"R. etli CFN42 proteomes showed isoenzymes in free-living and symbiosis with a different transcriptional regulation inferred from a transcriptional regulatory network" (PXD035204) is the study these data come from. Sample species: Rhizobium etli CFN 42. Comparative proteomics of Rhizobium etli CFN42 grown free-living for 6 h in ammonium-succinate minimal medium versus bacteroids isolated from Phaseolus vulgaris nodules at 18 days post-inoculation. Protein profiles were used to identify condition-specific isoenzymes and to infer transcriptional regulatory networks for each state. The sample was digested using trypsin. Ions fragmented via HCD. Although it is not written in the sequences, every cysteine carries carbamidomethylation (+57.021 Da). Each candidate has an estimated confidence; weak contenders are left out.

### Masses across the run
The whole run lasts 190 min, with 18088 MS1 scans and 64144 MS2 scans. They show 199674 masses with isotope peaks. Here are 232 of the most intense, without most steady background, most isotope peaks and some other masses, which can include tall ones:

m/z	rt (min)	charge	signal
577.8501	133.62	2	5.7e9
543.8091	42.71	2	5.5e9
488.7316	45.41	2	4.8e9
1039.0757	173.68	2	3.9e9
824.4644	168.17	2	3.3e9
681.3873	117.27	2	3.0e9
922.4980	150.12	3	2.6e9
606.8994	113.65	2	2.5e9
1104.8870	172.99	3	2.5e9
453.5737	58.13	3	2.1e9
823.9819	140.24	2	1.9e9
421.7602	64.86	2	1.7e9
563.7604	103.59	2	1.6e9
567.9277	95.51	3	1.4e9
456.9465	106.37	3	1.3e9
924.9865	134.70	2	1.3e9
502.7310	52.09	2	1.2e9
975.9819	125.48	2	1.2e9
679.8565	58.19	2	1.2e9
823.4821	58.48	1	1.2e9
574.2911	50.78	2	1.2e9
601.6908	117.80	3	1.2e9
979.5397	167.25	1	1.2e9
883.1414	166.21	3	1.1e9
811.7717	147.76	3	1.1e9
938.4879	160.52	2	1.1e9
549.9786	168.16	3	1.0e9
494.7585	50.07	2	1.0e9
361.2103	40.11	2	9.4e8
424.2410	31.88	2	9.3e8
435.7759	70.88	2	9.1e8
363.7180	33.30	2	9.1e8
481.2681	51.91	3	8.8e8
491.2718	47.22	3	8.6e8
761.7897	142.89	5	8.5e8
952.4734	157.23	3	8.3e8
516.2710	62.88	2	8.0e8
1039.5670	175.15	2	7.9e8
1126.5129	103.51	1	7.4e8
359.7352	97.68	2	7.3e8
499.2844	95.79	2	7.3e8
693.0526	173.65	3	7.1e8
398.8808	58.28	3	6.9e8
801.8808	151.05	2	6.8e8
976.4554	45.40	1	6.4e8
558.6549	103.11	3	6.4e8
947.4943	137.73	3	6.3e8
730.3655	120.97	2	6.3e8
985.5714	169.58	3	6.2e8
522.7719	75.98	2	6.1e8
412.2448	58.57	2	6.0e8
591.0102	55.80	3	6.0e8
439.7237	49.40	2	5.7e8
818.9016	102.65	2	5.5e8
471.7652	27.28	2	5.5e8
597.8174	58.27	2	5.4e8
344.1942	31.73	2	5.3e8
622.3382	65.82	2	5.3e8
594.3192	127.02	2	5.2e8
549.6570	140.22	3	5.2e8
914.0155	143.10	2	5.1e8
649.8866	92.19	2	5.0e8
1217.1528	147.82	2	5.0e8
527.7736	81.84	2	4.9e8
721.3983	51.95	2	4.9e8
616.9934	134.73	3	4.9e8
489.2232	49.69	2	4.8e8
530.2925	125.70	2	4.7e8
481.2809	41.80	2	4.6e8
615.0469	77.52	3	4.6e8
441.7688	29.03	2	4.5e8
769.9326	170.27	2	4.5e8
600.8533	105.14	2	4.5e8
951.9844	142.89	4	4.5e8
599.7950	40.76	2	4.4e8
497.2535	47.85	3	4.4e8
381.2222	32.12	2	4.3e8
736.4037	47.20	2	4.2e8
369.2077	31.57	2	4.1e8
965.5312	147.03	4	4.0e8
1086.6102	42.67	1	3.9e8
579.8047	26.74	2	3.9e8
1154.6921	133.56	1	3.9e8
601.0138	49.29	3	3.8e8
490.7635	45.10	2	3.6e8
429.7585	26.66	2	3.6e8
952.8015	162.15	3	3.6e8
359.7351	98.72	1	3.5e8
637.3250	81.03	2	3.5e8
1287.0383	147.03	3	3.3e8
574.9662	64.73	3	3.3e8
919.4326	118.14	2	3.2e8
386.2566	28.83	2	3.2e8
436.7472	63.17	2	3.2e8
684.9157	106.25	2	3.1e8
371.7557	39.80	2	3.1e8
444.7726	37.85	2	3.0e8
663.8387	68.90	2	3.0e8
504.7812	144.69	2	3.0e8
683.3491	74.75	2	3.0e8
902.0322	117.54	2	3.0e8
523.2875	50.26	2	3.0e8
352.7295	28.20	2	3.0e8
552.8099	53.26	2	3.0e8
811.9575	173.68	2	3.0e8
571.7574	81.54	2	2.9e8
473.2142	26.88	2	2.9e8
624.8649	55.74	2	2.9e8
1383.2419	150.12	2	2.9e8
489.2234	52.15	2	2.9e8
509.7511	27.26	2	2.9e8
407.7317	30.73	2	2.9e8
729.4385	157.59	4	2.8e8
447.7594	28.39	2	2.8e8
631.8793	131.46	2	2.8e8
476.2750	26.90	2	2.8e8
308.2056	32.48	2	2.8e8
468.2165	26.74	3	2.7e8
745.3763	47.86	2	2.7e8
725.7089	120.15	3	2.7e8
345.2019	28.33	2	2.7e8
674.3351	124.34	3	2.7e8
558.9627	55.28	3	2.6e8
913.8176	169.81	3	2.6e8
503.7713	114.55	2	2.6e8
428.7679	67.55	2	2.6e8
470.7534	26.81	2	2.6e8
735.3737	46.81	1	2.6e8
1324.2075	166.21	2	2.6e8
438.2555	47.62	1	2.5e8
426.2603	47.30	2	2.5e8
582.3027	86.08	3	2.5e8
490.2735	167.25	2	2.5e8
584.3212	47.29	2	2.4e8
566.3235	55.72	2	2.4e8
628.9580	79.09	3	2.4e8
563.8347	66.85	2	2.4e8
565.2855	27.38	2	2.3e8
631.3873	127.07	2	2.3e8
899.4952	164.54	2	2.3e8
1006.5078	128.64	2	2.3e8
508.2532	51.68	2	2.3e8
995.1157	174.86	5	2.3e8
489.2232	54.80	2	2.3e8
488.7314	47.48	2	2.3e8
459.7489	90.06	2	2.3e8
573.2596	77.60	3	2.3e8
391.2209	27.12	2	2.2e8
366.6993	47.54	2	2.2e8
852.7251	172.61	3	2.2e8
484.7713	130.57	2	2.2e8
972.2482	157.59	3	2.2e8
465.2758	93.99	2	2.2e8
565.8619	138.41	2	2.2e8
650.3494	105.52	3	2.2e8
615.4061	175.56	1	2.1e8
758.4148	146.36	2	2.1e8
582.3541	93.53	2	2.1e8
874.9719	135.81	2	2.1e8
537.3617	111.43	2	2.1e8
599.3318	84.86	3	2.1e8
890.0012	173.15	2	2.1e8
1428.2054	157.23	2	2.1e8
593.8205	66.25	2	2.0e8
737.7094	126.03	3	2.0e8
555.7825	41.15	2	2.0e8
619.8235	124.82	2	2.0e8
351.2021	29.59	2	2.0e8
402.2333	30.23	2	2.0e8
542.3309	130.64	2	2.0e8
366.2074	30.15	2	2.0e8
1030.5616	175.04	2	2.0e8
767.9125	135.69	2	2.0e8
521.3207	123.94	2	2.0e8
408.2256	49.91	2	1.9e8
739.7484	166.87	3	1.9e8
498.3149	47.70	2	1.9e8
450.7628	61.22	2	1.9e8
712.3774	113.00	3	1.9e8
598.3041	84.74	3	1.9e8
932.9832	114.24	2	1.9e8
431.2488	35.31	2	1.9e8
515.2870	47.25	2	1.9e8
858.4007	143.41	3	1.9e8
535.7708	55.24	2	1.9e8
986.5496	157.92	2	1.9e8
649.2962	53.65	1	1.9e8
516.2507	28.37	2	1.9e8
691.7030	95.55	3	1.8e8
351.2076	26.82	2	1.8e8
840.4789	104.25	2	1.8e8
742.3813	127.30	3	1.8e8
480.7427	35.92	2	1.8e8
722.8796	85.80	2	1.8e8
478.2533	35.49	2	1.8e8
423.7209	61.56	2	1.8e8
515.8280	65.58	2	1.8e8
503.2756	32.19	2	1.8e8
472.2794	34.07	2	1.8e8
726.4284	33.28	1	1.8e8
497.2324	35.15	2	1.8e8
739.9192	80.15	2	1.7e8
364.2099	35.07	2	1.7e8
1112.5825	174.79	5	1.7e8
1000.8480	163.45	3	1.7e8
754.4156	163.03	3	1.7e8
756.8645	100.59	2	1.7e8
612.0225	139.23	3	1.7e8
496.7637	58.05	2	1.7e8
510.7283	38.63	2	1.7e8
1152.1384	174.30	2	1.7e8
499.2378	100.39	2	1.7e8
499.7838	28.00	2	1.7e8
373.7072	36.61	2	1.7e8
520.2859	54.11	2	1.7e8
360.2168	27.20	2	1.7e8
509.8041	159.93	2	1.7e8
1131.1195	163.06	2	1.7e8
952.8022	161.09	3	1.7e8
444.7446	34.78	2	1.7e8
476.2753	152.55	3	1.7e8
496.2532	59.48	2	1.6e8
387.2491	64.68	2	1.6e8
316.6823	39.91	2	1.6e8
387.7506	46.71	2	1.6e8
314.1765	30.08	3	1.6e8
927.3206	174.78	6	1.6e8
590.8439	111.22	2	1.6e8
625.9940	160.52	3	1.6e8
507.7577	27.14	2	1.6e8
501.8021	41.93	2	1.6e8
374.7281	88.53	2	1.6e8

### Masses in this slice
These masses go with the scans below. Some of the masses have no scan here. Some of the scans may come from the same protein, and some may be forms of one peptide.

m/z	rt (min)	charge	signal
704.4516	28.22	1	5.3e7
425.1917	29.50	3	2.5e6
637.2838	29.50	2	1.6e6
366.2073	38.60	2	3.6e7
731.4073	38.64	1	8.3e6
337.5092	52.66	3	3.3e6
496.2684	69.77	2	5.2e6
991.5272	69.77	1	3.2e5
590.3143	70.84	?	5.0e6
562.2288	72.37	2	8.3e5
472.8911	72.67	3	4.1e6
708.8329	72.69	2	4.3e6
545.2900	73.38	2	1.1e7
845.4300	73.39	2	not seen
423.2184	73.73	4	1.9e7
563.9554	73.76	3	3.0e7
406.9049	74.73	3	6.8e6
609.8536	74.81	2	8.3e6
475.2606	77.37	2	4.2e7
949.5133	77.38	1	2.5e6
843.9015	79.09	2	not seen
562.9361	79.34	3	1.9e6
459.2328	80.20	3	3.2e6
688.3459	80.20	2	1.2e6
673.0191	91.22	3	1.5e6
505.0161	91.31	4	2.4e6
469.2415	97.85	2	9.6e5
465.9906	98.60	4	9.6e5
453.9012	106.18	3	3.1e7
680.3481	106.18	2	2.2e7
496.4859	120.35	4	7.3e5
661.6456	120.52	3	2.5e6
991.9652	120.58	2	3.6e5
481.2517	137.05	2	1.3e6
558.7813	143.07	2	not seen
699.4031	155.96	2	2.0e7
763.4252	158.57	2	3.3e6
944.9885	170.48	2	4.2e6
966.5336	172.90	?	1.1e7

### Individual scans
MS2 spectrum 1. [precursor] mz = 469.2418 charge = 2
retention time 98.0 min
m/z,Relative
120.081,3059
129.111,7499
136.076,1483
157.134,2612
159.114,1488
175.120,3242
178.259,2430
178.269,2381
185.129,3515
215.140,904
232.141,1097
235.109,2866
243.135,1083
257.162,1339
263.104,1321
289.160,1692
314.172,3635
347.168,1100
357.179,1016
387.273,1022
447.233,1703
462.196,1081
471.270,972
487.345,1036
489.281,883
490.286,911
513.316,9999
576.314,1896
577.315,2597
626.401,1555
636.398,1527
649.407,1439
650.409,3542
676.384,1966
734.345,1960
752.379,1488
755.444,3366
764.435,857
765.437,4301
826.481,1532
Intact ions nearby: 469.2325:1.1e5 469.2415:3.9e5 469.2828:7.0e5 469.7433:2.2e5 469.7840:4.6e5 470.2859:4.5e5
Peak annotations: none
Interpretation: unknown

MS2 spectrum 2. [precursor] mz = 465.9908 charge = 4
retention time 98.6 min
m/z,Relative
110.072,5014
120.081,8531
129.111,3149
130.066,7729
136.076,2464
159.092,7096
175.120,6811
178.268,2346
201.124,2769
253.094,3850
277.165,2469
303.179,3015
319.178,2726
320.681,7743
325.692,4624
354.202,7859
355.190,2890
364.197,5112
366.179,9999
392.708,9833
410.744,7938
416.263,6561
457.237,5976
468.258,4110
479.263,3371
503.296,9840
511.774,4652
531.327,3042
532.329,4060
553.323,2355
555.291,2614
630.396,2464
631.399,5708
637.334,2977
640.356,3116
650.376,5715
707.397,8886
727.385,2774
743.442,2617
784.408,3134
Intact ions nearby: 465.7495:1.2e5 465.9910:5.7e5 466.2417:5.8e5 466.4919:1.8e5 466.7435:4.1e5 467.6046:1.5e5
Peak annotations: 110.072 (immonium H); 159.092 (immonium W); 175.120 (y1); 201.124 (a2); 253.094 (int DH); 277.165 (y4 2+); 303.179 (y2); 325.692 (y5 2+); 354.202 (y6 2+); 366.179 (b3); 410.744 (y7 2+); 416.263 (y3); 468.258 (y8 2+); 479.263 (b4); 511.774 (y9 2+); 553.323 (y4); 555.291 (y10 2+); 650.376 (y5); 707.397 (y6)
Interpretation: LDHIWSSSDLGPHLQR - 0.99

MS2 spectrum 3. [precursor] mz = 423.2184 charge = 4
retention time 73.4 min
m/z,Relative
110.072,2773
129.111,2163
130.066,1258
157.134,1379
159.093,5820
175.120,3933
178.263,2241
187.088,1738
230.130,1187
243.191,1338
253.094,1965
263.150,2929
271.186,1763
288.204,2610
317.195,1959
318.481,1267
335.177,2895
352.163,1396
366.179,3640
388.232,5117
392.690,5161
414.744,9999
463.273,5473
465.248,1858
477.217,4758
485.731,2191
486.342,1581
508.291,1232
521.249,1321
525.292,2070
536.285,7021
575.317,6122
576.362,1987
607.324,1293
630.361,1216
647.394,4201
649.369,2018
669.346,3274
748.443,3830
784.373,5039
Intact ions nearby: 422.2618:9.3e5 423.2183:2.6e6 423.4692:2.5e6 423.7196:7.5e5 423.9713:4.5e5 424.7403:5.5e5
Peak annotations: 110.072 (immonium H); 159.093 (immonium W); 175.120 (y1); 253.094 (int DH); 263.150 (y5 2+); 317.195 (y3); 335.177 (y7 2+); 352.163 (int DHV); 366.179 (b3); 388.232 (y4); 392.690 (y8 2+); 465.248 (b4); 477.217 (y9-NH3 2+); 485.731 (y9 2+); 508.291 (a5); 521.249 (y10 2+); 525.292 (y5); 536.285 (b5); 649.369 (b6); 669.346 (y7); 784.373 (y8)
Interpretation: IDHVAIAWDGSHAAAR - 0.99

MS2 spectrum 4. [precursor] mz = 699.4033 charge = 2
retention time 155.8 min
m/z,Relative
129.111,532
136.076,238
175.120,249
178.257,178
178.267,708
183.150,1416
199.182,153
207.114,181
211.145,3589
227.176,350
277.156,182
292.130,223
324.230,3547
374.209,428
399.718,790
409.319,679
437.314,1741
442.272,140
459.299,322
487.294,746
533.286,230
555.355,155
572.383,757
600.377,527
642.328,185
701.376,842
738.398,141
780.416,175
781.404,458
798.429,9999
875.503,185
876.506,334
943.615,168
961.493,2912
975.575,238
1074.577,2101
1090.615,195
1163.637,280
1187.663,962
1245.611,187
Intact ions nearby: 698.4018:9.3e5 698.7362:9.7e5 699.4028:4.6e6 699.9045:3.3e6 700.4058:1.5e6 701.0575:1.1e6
Peak annotations: 136.076 (immonium Y); 175.120 (y1); 183.150 (a2); 199.182 (int LI-CO); 211.145 (b2); 227.176 (int LI); 277.156 (int LY); 324.230 (b3); 374.209 (int LYP); 399.718 (y8 2+); 409.319 (a4); 437.314 (b4); 487.294 (int ILYP); 533.286 (y5); 572.383 (a5); 600.377 (b5); 701.376 (y7); 781.404 (y8-NH3); 798.429 (y8); 961.493 (y9); 1074.577 (y10); 1187.663 (y11)
Interpretation: PLILYPPAPFGGR - 0.99

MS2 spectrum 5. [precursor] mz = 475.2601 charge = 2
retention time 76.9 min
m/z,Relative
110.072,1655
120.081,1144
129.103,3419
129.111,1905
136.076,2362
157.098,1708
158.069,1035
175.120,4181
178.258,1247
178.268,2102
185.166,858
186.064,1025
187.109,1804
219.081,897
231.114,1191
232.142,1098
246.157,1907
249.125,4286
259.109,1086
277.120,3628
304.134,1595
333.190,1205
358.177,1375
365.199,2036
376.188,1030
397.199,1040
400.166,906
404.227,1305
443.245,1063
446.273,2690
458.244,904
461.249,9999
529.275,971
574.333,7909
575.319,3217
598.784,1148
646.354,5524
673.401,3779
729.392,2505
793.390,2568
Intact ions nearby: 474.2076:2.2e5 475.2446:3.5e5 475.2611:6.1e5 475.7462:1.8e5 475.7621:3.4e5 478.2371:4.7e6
Peak annotations: 120.081 (immonium F); 175.120 (y1); 249.125 (a2); 259.109 (b2-H2O); 277.120 (b2); 358.177 (b3-H2O); 376.188 (b3); 404.227 (y4); 461.249 (y5); 574.333 (y6); 673.401 (y7)
Interpretation: EFVLGGATR - 0.99

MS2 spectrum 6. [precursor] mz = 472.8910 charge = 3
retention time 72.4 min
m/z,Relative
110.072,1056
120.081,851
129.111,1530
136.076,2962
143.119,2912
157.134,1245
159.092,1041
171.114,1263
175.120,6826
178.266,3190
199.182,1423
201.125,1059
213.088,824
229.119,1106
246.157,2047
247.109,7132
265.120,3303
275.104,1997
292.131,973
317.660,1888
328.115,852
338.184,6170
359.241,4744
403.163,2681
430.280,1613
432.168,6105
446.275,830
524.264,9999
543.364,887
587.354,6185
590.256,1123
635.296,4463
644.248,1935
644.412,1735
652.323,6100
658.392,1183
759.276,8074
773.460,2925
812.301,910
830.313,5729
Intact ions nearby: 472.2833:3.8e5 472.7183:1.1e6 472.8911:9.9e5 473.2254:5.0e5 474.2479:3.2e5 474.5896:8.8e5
Peak annotations: 175.120 (y1); 246.157 (y2); 328.115 (int DPD); 359.241 (y3); 432.168 (b3); 587.354 (y5); 644.248 (b5); 658.392 (y6); 759.276 (b6); 812.301 (b7-H2O); 830.313 (b7)
Interpretation: RCDPDDALDIAR - 0.99

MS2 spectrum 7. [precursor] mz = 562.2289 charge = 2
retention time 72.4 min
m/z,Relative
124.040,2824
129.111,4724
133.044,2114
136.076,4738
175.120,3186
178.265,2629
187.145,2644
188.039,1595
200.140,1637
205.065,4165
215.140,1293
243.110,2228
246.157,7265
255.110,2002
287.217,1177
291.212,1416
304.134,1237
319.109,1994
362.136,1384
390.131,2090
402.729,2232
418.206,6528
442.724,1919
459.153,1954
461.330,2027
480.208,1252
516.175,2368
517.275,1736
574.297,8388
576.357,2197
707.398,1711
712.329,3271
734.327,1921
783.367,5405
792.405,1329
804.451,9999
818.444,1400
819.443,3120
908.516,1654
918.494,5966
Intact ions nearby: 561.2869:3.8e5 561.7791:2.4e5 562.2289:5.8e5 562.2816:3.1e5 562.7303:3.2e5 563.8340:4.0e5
Peak annotations: 133.044 (immonium C(cam)); 136.076 (immonium Y); 175.120 (y1); 246.157 (y2); 362.136 (a3); 390.131 (b3); 418.206 (y4); 517.275 (y5); 574.297 (y6); 734.327 (y7)
Interpretation: (pyro)-QDYCGVGDAR - 0.99

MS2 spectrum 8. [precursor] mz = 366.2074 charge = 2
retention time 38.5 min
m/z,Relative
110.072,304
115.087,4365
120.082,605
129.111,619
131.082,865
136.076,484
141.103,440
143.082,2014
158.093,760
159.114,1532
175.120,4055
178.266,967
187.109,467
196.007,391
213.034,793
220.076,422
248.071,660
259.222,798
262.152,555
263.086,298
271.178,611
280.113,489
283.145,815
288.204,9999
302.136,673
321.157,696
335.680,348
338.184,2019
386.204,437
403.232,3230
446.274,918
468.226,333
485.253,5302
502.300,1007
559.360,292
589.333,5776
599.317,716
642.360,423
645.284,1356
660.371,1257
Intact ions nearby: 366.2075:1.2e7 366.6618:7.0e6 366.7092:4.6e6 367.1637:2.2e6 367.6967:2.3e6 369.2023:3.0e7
Peak annotations: 115.087 (a2); 143.082 (b2); 158.093 (y1-NH3); 159.114 (int SV-CO); 175.120 (y1); 187.109 (int SV); 271.178 (y2-NH3); 288.204 (y2); 302.136 (int SVD); 386.204 (y3-NH3); 403.232 (y3); 502.300 (y4); 589.333 (y5); 642.360 (y6-H2O); 660.371 (y6)
Interpretation: AASVDLR - 0.98

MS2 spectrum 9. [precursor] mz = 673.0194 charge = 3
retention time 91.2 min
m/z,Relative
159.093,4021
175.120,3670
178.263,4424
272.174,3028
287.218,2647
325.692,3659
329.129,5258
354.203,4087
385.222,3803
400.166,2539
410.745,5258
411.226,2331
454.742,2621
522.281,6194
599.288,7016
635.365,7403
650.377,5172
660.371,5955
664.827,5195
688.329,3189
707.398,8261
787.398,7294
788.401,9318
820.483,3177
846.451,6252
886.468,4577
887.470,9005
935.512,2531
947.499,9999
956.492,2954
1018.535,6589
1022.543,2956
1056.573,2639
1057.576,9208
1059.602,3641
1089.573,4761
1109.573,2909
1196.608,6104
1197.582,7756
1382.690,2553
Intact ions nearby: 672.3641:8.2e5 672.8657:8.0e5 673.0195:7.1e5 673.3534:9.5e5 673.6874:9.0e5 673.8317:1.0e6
Against scan 2, the neutral mass is about 156.10 Da heavier. Shared peaks include that scan's y1, y5, y5 2+, y6, y6 2+ and y7 2+. Moved by the same mass: scan 2's b3 to 522.281 (b4 here), b4 to 635.365 (b5 here).
Peak annotations: 159.093 (immonium W); 175.120 (y1); 325.692 (y5 2+); 354.203 (y6 2+); 385.222 (b3); 410.745 (y7 2+); 411.226 (b6 2+); 454.742 (b7 2+); 522.281 (b4); 599.288 (b10 2+); 635.365 (b5); 650.377 (y5); 707.398 (y6); 820.483 (y7); 935.512 (y8); 1022.543 (y9); 1109.573 (y10); 1196.608 (y11); 1197.582 (b10); 1382.690 (y12)
Interpretation: RLDHIWSSSDLGPHLQR - 0.99
Another precursor seems to contribute: TSVGLVVETGEPR (2+, m/z 672.36): 272.174 (y2); 688.329 (y6); 787.398 (y7); 886.468 (y8); 1056.573 (y10)

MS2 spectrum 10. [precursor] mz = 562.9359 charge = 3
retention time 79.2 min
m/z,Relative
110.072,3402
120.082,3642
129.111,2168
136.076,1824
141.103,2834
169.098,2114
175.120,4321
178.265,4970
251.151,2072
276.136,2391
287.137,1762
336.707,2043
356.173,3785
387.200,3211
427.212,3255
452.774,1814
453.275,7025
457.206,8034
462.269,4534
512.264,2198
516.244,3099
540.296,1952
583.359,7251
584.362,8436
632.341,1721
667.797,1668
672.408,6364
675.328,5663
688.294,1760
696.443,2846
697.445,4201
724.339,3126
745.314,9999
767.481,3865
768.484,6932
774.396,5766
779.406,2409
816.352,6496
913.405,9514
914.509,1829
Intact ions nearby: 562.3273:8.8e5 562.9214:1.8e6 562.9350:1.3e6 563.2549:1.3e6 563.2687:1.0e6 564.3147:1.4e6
Peak annotations: 110.072 (immonium H); 120.082 (immonium F); 136.076 (immonium Y); 141.103 (int PA-CO); 169.098 (int PA); 175.120 (y1); 251.151 (b2); 387.200 (y3); 457.206 (y9 2+); 512.264 (b4); 516.244 (y4); 675.328 (b5); 688.294 (y6); 745.314 (y7); 774.396 (b6); 816.352 (y8); 913.405 (y9)
Interpretation: LHNFYVPAGGDEPDR - 0.99
Another precursor seems to contribute: AFHALPPLTR (2+, m/z 561.83): 356.173 (b3); 427.212 (b4); 540.296 (b5); 583.359 (y5); 696.443 (y6); 767.481 (y7)

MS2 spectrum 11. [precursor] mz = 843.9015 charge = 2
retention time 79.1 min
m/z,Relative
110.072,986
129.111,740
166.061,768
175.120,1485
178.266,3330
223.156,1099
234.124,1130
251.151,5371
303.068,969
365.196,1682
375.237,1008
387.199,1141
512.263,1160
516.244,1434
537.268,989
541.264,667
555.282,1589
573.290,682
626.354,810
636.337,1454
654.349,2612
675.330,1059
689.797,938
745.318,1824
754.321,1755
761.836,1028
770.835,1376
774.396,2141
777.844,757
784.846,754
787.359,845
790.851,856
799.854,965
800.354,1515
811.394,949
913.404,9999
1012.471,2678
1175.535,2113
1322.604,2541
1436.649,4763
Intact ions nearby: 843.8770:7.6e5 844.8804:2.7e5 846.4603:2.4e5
Same neutral mass as scan 10, in a different charge state and at about the same time. The peaks in common include that scan's b4, b5, b6, y1, y3, y4, y7 and y9.
Peak annotations: 110.072 (immonium H); 175.120 (y1); 223.156 (a2); 251.151 (b2); 365.196 (b3); 387.199 (y3); 512.263 (b4); 516.244 (y4); 675.330 (b5); 745.318 (y7); 774.396 (b6); 787.359 (y14 2+); 913.404 (y9); 1012.471 (y10); 1175.535 (y11); 1322.604 (y12); 1436.649 (y13)
Interpretation: LHNFYVPAGGDEPDR - 0.99

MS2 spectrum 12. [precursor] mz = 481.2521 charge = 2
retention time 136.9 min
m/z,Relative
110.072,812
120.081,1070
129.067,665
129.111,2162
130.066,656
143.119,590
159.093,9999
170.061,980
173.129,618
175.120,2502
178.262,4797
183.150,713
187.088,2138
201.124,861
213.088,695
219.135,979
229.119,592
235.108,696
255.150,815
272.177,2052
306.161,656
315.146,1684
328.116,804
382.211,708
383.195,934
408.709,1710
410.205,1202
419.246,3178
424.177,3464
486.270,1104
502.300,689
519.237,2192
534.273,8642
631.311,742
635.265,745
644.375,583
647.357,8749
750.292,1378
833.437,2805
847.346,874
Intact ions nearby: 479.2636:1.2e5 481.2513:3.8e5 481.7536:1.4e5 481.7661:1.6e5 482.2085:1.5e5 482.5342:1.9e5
Peak annotations: 129.067 (b2); 159.093 (immonium W); 175.120 (y1); 201.124 (int LD-CO); 229.119 (int LD); 306.161 (y2); 315.146 (b3); 408.709 (y6-NH3 2+); 419.246 (y3); 534.273 (y4); 647.357 (y5); 833.437 (y6)
Interpretation: GAWLDLMR - 0.99

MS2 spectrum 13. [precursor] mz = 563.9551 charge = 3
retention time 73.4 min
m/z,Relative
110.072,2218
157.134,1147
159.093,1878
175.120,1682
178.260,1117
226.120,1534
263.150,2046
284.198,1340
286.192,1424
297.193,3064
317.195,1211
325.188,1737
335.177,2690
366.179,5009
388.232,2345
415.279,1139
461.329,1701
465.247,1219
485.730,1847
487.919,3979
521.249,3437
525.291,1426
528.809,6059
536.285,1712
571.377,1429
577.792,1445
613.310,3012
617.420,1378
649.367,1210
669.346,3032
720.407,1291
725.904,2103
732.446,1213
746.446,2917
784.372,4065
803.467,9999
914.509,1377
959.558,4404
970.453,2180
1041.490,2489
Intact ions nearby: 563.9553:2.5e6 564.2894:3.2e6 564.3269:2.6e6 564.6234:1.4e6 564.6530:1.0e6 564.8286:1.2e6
Same neutral mass as scan 3, in a different charge state and at about the same time. Shared peaks include scan 3's y4, y5, y5 2+, y7, y7 2+, y8, y9 2+ and y10 2+.
Peak annotations: 110.072 (immonium H); 159.093 (immonium W); 175.120 (y1); 263.150 (y5 2+); 284.198 (int VAI); 317.195 (y3); 325.188 (b6 2+); 335.177 (y7 2+); 366.179 (b3); 388.232 (y4); 465.247 (b4); 485.730 (y9 2+); 487.919 (y14 3+); 521.249 (y10 2+); 525.291 (y5); 536.285 (b5); 577.792 (y11 2+); 613.310 (y12 2+); 649.367 (b6); 669.346 (y7); 720.407 (b7); 784.372 (y8); 970.453 (y9); 1041.490 (y10)
Interpretation: IDHVAIAWDGSHAAAR - 0.99

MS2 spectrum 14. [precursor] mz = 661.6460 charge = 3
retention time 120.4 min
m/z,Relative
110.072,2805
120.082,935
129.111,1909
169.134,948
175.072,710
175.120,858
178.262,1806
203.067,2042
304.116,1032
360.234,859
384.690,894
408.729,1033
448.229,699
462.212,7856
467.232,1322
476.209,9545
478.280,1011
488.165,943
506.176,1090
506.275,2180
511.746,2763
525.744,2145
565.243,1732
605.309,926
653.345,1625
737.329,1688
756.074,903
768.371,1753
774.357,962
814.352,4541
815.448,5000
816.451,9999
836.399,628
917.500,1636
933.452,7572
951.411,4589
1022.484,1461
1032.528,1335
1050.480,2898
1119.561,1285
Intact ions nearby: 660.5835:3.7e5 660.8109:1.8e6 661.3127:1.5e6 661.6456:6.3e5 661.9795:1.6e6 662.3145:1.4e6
Peak annotations: 110.072 (immonium H); 120.082 (immonium F); 175.072 (int SD-CO); 203.067 (int SD); 467.232 (y8 2+); 476.209 (b8 2+); 506.275 (int PVTAH); 525.744 (b9 2+); 565.243 (y4); 653.345 (int PVTAHF); 737.329 (y6); 814.352 (b7); 836.399 (y7); 933.452 (y8); 951.411 (b8); 1022.484 (a9); 1032.528 (y9); 1050.480 (b9)
Interpretation: GWDRPSDHVPVTAHFDF - 0.90

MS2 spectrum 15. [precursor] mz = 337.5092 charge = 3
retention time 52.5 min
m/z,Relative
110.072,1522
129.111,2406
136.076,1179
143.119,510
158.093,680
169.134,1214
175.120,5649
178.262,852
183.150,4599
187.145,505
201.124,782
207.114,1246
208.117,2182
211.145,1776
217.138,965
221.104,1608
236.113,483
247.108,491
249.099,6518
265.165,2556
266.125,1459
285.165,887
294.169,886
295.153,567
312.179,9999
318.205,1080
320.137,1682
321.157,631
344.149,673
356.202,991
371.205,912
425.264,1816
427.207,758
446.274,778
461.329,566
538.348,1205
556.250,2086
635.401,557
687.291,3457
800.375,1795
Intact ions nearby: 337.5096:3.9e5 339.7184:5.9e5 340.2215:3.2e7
Peak annotations: 110.072 (immonium H); 158.093 (y1-NH3); 175.120 (y1); 183.150 (a2); 211.145 (b2); 294.169 (y2-H2O); 295.153 (y2-NH3); 312.179 (y2); 344.149 (y5 2+); 427.207 (y3); 556.250 (y4); 687.291 (y5); 800.375 (y6)
Interpretation: IPLMEDHR - 0.99

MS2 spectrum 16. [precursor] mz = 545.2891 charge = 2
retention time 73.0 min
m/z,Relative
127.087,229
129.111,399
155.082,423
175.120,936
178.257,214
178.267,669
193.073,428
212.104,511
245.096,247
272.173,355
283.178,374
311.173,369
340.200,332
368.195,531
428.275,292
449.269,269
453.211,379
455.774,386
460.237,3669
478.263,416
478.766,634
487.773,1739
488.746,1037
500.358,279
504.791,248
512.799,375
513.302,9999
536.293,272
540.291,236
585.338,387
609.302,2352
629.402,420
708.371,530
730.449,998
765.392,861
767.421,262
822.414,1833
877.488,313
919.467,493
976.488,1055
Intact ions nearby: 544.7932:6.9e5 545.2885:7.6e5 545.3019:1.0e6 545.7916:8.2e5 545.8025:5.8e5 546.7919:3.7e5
Peak annotations: 175.120 (y1); 212.104 (int GPG); 311.173 (int PGGV); 368.195 (int PGGVG); 453.211 (y3); 460.237 (y9 2+); 488.746 (y10 2+); 609.302 (y5); 708.371 (y6); 765.392 (y7); 822.414 (y8); 919.467 (y9); 976.488 (y10)
Interpretation: IGPGGVGVYDR - 0.99

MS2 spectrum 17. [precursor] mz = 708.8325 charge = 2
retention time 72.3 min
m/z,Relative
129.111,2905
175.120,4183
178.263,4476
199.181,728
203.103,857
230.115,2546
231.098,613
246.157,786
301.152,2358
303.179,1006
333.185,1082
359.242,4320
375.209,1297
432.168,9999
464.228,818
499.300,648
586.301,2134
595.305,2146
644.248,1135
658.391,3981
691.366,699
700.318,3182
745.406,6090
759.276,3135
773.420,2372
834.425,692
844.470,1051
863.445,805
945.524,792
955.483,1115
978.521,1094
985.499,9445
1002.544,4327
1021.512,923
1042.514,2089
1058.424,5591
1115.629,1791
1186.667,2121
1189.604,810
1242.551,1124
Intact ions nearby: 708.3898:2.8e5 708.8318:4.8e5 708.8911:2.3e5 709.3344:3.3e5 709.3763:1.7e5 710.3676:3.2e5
The same neutral mass as scan 6, at another charge and at about the same time. Recurring here: that scan's b3, b5, b6, y1, y2, y3 and y6.
Peak annotations: 175.120 (y1); 246.157 (y2); 359.242 (y3); 432.168 (b3); 644.248 (b5); 658.391 (y6); 700.318 (precursor-NH3 2+); 759.276 (b6); 773.420 (y7); 985.499 (y9); 1058.424 (b9); 1242.551 (b11)
Interpretation: RCDPDDALDIAR - 0.99

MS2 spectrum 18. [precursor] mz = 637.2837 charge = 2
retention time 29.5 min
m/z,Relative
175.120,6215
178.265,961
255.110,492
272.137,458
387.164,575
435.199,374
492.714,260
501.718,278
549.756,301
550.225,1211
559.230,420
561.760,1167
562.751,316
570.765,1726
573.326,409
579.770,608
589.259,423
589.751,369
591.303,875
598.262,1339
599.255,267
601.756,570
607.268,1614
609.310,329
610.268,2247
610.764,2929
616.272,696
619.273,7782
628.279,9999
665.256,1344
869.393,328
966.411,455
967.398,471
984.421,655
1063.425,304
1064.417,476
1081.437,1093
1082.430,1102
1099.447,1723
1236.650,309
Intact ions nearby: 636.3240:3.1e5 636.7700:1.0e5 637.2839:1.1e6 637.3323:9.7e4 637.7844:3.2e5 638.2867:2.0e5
Peak annotations: 175.120 (y1); 255.110 (b2-NH3); 272.137 (b2); 387.164 (b3); 435.199 (y3-H2O); 492.714 (b7 2+); 501.718 (y7 2+); 550.225 (b4); 570.765 (y8-H2O 2+); 579.770 (y8 2+); 591.303 (y4-H2O); 598.262 (int YDRY); 609.310 (y4); 628.279 (precursor-H2O 2+); 665.256 (b5); 869.393 (y6-H2O); 966.411 (b7-H2O); 967.398 (b7-NH3); 984.421 (b7); 1081.437 (b8-H2O); 1082.430 (b8-NH3); 1099.447 (b8)
Interpretation: DRDYDRYDR - 0.98

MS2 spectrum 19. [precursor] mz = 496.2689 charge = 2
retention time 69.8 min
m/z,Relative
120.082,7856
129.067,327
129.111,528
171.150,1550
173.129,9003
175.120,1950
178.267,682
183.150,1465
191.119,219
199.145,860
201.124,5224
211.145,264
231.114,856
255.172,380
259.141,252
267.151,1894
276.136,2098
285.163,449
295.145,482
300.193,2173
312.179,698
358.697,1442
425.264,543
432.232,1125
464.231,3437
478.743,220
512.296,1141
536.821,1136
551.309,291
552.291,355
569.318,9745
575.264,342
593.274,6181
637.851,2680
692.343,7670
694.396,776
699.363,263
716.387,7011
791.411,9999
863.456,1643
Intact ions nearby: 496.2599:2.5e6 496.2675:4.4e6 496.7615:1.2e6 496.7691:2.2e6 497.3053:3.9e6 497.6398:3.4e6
Peak annotations: 171.150 (int VV-CO); 173.129 (a2); 175.120 (y1); 199.145 (int VV); 201.124 (b2); 259.141 (y2-NH3); 300.193 (b3); 464.231 (y4); 575.264 (y5-H2O); 593.274 (y5); 692.343 (y6); 791.411 (y7)
Interpretation: SIVVEGMTR - 0.99
Another precursor seems to contribute: GAFFGSLHR (2+, m/z 496.26): 129.067 (b2); 276.136 (b3); 312.179 (y2); 425.264 (y3); 512.296 (y4); 569.318 (y5); 716.387 (y6); 863.456 (y7)

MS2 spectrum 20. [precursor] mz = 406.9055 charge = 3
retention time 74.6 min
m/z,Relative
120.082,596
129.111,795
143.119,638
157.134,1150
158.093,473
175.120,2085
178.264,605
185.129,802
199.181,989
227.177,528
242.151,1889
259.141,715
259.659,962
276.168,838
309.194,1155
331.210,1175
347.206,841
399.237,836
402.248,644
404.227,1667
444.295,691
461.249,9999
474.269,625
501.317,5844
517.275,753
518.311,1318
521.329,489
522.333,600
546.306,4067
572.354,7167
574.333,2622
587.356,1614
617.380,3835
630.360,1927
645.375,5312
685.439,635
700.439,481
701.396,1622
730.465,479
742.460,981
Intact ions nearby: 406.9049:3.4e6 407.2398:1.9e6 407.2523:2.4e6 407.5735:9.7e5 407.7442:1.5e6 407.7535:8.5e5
Relative to scan 5, the neutral mass is about 269.19 Da heavier. The peaks in common include scan 5's y1, y4, y5 and y6. Shifted by that mass: scan 5's b2 to 546.306 (b4 here), b3 to 645.375 (b5 here).
Peak annotations: 120.082 (immonium F); 158.093 (y1-NH3); 175.120 (y1); 259.141 (y2-NH3); 276.168 (y2); 347.206 (y3); 399.237 (b3); 404.227 (y4); 461.249 (y5); 518.311 (a4); 546.306 (b4); 574.333 (y6); 617.380 (a5); 645.375 (b5)
Interpretation: LREFVLGGATR - 0.99

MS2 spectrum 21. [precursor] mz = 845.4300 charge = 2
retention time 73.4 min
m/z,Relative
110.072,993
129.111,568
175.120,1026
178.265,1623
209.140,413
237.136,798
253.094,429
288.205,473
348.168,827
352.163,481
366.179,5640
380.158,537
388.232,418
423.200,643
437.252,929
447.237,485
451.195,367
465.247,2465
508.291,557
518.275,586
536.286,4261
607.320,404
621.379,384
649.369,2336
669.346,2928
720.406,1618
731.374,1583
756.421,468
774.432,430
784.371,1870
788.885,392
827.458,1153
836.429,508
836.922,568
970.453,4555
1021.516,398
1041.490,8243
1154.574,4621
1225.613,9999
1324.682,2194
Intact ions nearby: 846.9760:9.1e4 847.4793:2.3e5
The same neutral mass as scan 3, in a different charge state and at about the same time. Recurring here: that scan's b3, b4, b5, b6, y1, y4, y7 and y8.
Peak annotations: 110.072 (immonium H); 175.120 (y1); 209.140 (int HV-CO); 237.136 (int HV); 253.094 (int DH); 348.168 (b3-H2O); 352.163 (int DHV); 366.179 (b3); 388.232 (y4); 423.200 (int DHVA); 437.252 (a4); 447.237 (b4-H2O); 465.247 (b4); 508.291 (a5); 518.275 (b5-H2O); 536.286 (b5); 621.379 (a6); 649.369 (b6); 669.346 (y7); 720.406 (b7); 731.374 (y14 2+); 784.371 (y8); 788.885 (y15 2+); 836.429 (precursor-H2O 2+); 836.922 (precursor-NH3 2+); 970.453 (y9); 1021.516 (b9); 1041.490 (y10); 1154.574 (y11); 1225.613 (y12); 1324.682 (y13)
Interpretation: IDHVAIAWDGSHAAAR - 0.99

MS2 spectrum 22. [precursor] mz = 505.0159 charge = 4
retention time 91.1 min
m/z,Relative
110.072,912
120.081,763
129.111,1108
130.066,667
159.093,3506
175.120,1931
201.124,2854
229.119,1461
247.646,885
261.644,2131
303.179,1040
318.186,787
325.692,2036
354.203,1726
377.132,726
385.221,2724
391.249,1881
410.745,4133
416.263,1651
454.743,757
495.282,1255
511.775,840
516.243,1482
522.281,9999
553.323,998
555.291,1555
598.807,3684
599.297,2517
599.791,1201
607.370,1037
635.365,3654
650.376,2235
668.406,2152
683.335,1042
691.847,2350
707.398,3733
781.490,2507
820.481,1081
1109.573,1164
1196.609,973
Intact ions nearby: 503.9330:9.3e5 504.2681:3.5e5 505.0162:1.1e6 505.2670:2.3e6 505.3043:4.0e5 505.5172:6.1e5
Same neutral mass as scan 9, in a different charge state and at about the same time. Recurring here: that scan's y5, y5 2+, y6, y6 2+, y7, y7 2+, y10 and y11.
Peak annotations: 110.072 (immonium H); 159.093 (immonium W); 175.120 (y1); 201.124 (int LD-CO); 229.119 (int LD); 261.644 (b4 2+); 303.179 (y2); 318.186 (b5 2+); 325.692 (y5 2+); 354.203 (y6 2+); 377.132 (int SSSD); 385.221 (b3); 410.745 (y7 2+); 416.263 (y3); 454.743 (b7 2+); 511.775 (y9 2+); 522.281 (b4); 553.323 (y4); 555.291 (y10 2+); 598.807 (y11 2+); 607.370 (a5); 635.365 (b5); 650.376 (y5); 683.335 (y12-NH3 2+); 691.847 (y12 2+); 707.398 (y6); 820.481 (y7); 1109.573 (y10); 1196.609 (y11)
Interpretation: RLDHIWSSSDLGPHLQR - 0.99

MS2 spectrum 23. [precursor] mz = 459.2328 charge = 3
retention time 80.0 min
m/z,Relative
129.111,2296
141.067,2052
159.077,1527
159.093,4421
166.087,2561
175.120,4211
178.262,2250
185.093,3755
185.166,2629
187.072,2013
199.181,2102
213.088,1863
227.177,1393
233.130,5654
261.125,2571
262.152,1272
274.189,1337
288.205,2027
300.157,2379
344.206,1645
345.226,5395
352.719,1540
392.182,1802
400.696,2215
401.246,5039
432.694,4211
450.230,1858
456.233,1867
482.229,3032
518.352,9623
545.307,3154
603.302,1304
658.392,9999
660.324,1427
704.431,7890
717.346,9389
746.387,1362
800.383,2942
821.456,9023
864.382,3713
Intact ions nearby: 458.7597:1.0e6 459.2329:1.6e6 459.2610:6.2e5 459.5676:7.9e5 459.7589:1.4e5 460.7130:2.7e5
Peak annotations: 159.077 (a2); 175.120 (y1); 187.072 (b2); 262.152 (y2); 300.157 (b3); 400.696 (y8-CH4SO 2+); 432.694 (y8 2+); 450.230 (y9-CH4SO 2+); 456.233 (y4); 482.229 (y9 2+); 603.302 (y5); 660.324 (y6); 717.346 (y7); 800.383 (y8-CH4SO); 864.382 (y8)
Interpretation: ADLLVM(ox)GGFGHSR - 0.99

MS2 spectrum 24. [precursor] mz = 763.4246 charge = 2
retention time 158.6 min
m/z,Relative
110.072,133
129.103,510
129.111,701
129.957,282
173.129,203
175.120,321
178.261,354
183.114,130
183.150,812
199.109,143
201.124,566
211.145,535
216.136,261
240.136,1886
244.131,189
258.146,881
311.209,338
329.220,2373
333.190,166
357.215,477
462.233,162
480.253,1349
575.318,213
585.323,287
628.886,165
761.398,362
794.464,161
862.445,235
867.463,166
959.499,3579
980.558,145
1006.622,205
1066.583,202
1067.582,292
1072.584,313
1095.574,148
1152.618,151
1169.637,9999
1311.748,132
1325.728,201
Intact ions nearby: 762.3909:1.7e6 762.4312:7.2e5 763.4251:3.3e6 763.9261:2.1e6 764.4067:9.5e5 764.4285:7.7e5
Peak annotations: 173.129 (a2); 175.120 (y1); 183.114 (b2-H2O); 183.150 (int PL-CO); 199.109 (int PT); 201.124 (b2); 211.145 (int PL); 240.136 (b3-H2O); 244.131 (int SGV); 258.146 (b3); 329.220 (a4); 333.190 (y3); 357.215 (b4); 462.233 (y4); 480.253 (y8 2+); 575.318 (y5); 585.323 (y10 2+); 761.398 (y6); 862.445 (y7); 959.499 (y8); 1072.584 (y9); 1152.618 (y10-NH3); 1169.637 (y10); 1325.728 (y12)
Interpretation: LSGVPLPTWIESAR - 0.99

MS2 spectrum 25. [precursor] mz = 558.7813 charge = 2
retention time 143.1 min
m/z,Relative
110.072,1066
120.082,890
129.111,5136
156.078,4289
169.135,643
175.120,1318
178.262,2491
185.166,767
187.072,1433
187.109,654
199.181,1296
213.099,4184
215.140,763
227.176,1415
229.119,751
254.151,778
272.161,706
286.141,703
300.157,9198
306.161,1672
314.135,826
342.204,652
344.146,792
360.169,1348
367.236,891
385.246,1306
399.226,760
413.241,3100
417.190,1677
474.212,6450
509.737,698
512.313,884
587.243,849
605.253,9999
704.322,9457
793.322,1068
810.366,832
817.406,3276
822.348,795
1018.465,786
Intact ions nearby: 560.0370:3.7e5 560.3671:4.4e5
Against scan 23, the neutral mass is about 259.13 Da lighter. Recurring here: scan 23's b2 and b3. Shifted by that mass: that scan's y8 to 605.253 (y6 here).
Peak annotations: 110.072 (immonium H); 120.082 (immonium F); 156.078 (y1); 187.072 (b2); 199.181 (int LL-CO); 213.099 (y2); 227.176 (int LL); 229.119 (int DL); 272.161 (a3); 300.157 (b3); 342.204 (int DLL); 360.169 (y3); 385.246 (a4); 413.241 (b4); 417.190 (y4); 474.212 (y5); 512.313 (b5); 605.253 (y6); 704.322 (y7); 817.406 (y8)
Interpretation: ADLLVMGGFGH - 0.99

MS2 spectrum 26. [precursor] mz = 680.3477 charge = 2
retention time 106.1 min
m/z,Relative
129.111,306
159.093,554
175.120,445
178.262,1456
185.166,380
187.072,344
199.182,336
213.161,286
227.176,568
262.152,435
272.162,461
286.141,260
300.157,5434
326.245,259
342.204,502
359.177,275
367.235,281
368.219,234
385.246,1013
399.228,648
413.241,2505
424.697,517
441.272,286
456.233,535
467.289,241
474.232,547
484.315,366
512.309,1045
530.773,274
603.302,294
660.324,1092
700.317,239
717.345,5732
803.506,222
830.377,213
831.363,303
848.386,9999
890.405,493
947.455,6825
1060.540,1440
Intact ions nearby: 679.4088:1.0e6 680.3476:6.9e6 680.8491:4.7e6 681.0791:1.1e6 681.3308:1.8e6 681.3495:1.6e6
Against scan 23, the neutral mass is about 16.00 Da lighter. Recurring here: that scan's b2, b3, y1, y2, y4, y5, y6 and y7. Shifted by that mass, divided by the ion's charge: that scan's y8 to 848.386, y8 2+ to 424.697, y9 2+ to 474.232.
Peak annotations: 175.120 (y1); 185.166 (int LV-CO); 187.072 (b2); 199.182 (int LL-CO); 213.161 (int LV); 227.176 (int LL); 262.152 (y2); 272.162 (a3); 300.157 (b3); 326.245 (int LLV); 342.204 (int DLL); 359.177 (y7 2+); 385.246 (a4); 413.241 (b4); 424.697 (y8 2+); 441.272 (int DLLV); 456.233 (y4); 474.232 (y9 2+); 484.315 (a5); 512.309 (b5); 530.773 (y10 2+); 603.302 (y5); 660.324 (y6); 700.317 (y7-NH3); 717.345 (y7); 830.377 (y8-H2O); 831.363 (y8-NH3); 848.386 (y8); 947.455 (y9); 1060.540 (y10)
Interpretation: ADLLVMGGFGHSR - 0.99

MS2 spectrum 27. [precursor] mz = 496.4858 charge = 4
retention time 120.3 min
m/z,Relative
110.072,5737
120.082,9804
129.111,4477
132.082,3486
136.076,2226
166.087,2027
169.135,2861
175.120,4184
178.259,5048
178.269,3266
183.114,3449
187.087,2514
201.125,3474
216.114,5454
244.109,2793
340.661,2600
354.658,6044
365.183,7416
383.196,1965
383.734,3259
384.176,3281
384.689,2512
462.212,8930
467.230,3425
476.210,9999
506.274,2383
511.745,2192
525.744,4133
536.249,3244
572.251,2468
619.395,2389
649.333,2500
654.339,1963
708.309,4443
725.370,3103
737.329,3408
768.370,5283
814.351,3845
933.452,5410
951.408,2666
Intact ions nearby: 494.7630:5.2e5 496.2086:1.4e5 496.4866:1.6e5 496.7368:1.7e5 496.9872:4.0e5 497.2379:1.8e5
The same neutral mass as scan 14, in a different charge state and at about the same time. Recurring here: that scan's b7, b8, b8 2+, b9 2+, y6, y8 and y8 2+.
Peak annotations: 110.072 (immonium H); 120.082 (immonium F); 166.087 (y1); 216.114 (a2); 244.109 (b2); 467.230 (y8 2+); 476.210 (b8 2+); 506.274 (int PVTAH); 525.744 (b9 2+); 536.249 (int PSDHV); 737.329 (y6); 814.351 (b7); 933.452 (y8); 951.408 (b8)
Interpretation: GWDRPSDHVPVTAHFDF - 0.90

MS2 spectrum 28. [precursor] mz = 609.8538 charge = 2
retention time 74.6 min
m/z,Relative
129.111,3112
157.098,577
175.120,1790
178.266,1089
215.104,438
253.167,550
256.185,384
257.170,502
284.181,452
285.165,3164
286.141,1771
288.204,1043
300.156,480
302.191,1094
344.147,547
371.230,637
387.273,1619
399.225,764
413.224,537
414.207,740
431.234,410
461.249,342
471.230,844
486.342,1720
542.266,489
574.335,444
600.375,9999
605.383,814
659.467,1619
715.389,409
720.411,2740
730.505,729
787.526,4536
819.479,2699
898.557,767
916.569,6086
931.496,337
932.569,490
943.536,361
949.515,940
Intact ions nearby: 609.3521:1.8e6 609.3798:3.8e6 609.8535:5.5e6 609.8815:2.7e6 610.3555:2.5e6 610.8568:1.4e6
Same neutral mass as scan 20, at another charge and at about the same time. Recurring here: scan 20's y1, y5 and y6.
Peak annotations: 175.120 (y1); 253.167 (b2-NH3); 461.249 (y5); 574.335 (y6); 931.496 (y9-H2O); 943.536 (b9); 949.515 (y9)
Interpretation: LREFVLGGATR - 0.90

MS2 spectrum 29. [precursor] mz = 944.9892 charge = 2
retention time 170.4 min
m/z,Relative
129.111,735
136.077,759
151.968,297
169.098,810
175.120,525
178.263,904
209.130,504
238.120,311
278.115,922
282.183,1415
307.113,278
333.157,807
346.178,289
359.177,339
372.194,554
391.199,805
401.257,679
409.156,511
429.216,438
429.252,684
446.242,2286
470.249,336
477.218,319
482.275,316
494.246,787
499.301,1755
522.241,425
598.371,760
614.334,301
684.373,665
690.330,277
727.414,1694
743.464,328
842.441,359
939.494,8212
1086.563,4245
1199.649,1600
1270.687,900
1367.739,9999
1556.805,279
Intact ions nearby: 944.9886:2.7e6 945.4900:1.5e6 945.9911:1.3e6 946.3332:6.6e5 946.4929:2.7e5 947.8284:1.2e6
Peak annotations: 136.077 (immonium Y); 169.098 (int PA); 175.120 (y1); 278.115 (int GYG); 282.183 (int PAL); 391.199 (b4); 409.156 (int GYGM); 429.252 (int PALF); 470.249 (y9 2+); 482.275 (y5-NH3); 494.246 (a5); 499.301 (y5); 522.241 (b5); 598.371 (y6); 684.373 (y13 2+); 690.330 (b7); 727.414 (y7); 842.441 (y8); 939.494 (y9); 1086.563 (y10); 1199.649 (y11); 1270.687 (y12); 1367.739 (y13)
Interpretation: LGYGMPALFPDEVPGGLR - 0.99

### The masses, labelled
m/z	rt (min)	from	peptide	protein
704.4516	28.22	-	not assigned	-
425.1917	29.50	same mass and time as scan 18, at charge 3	DRDYDRYDR	Hypothetical conserved protein (Q2KB91)
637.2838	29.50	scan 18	DRDYDRYDR	Hypothetical conserved protein (Q2KB91)
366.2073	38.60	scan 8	AASVDLR	Universal stress UspA protein (Q2K1F4)
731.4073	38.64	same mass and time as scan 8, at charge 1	AASVDLR	Universal stress UspA protein (Q2K1F4)
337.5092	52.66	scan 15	IPLMEDHR	xthA3
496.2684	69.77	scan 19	SIVVEGMTR	Hypothetical conserved protein (Q2KB91)
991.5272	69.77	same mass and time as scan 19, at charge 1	SIVVEGMTR	Hypothetical conserved protein (Q2KB91)
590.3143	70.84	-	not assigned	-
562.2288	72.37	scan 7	(pyro)-QDYCGVGDAR	xthA3
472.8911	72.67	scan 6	RCDPDDALDIAR	Hypothetical conserved protein (Q2KB91)
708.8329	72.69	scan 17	RCDPDDALDIAR	Hypothetical conserved protein (Q2KB91)
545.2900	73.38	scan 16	IGPGGVGVYDR	Hypothetical conserved protein (Q2KB91)
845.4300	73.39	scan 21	IDHVAIAWDGSHAAAR	Universal stress UspA protein (Q2K1F4)
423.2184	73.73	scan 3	IDHVAIAWDGSHAAAR	Universal stress UspA protein (Q2K1F4)
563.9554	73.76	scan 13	IDHVAIAWDGSHAAAR	Universal stress UspA protein (Q2K1F4)
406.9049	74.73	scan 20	LREFVLGGATR	Universal stress UspA protein (Q2K1F4)
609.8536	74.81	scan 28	LREFVLGGATR	Universal stress UspA protein (Q2K1F4)
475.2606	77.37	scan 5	EFVLGGATR	Universal stress UspA protein (Q2K1F4)
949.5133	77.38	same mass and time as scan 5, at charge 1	EFVLGGATR	Universal stress UspA protein (Q2K1F4)
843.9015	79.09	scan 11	LHNFYVPAGGDEPDR	xthA3
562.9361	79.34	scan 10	LHNFYVPAGGDEPDR	xthA3
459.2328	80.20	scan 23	ADLLVM(ox)GGFGHSR	Universal stress UspA protein (Q2K1F4)
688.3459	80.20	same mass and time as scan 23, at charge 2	ADLLVM(ox)GGFGHSR	Universal stress UspA protein (Q2K1F4)
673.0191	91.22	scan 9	RLDHIWSSSDLGPHLQR	xthA3
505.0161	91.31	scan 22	RLDHIWSSSDLGPHLQR	xthA3
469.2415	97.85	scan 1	not assigned	-
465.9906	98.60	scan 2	LDHIWSSSDLGPHLQR	xthA3
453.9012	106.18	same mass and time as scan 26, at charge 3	ADLLVMGGFGHSR	Universal stress UspA protein (Q2K1F4)
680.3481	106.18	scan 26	ADLLVMGGFGHSR	Universal stress UspA protein (Q2K1F4)
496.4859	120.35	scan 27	GWDRPSDHVPVTAHFDF	xthA3
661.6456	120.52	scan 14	GWDRPSDHVPVTAHFDF	xthA3
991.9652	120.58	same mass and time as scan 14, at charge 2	GWDRPSDHVPVTAHFDF	xthA3
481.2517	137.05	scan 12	GAWLDLMR	xthA3
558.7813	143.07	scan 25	ADLLVMGGFGH	Universal stress UspA protein (Q2K1F4)
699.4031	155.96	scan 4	PLILYPPAPFGGR	Universal stress UspA protein (Q2K1F4)
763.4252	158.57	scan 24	LSGVPLPTWIESAR	pssI
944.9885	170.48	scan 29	LGYGMPALFPDEVPGGLR	pssI
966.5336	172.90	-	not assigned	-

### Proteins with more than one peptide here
- Scans 2, 7, 9, 10, 11, 12, 14, 15, 22 and 27: 7 peptides of Exodeoxyribonuclease III protein (xthA3, Q2K371). These scans cover residues 74-91, 106-120, 191-198, 226-242 and 251-267 of its 267 residues.
- Scans 3, 4, 5, 8, 13, 20, 21, 23, 25, 26 and 28: 7 peptides of Universal stress UspA protein (RHE_PC00109, Q2K1F4). These scans cover residues 86-92, 139-167 and 237-260 of its 274 residues.
- Scans 6, 16, 17, 18 and 19: 4 peptides of Hypothetical conserved protein (RHE_CH01087, Q2KB91). These scans cover residues 34-53, 58-69 and 85-93 of its 110 residues.
- Scans 24 and 29: 2 peptides of Glycosyltransferase protein (pssI, Q2K5A3). These scans cover residues 239-270 of its 314 residues.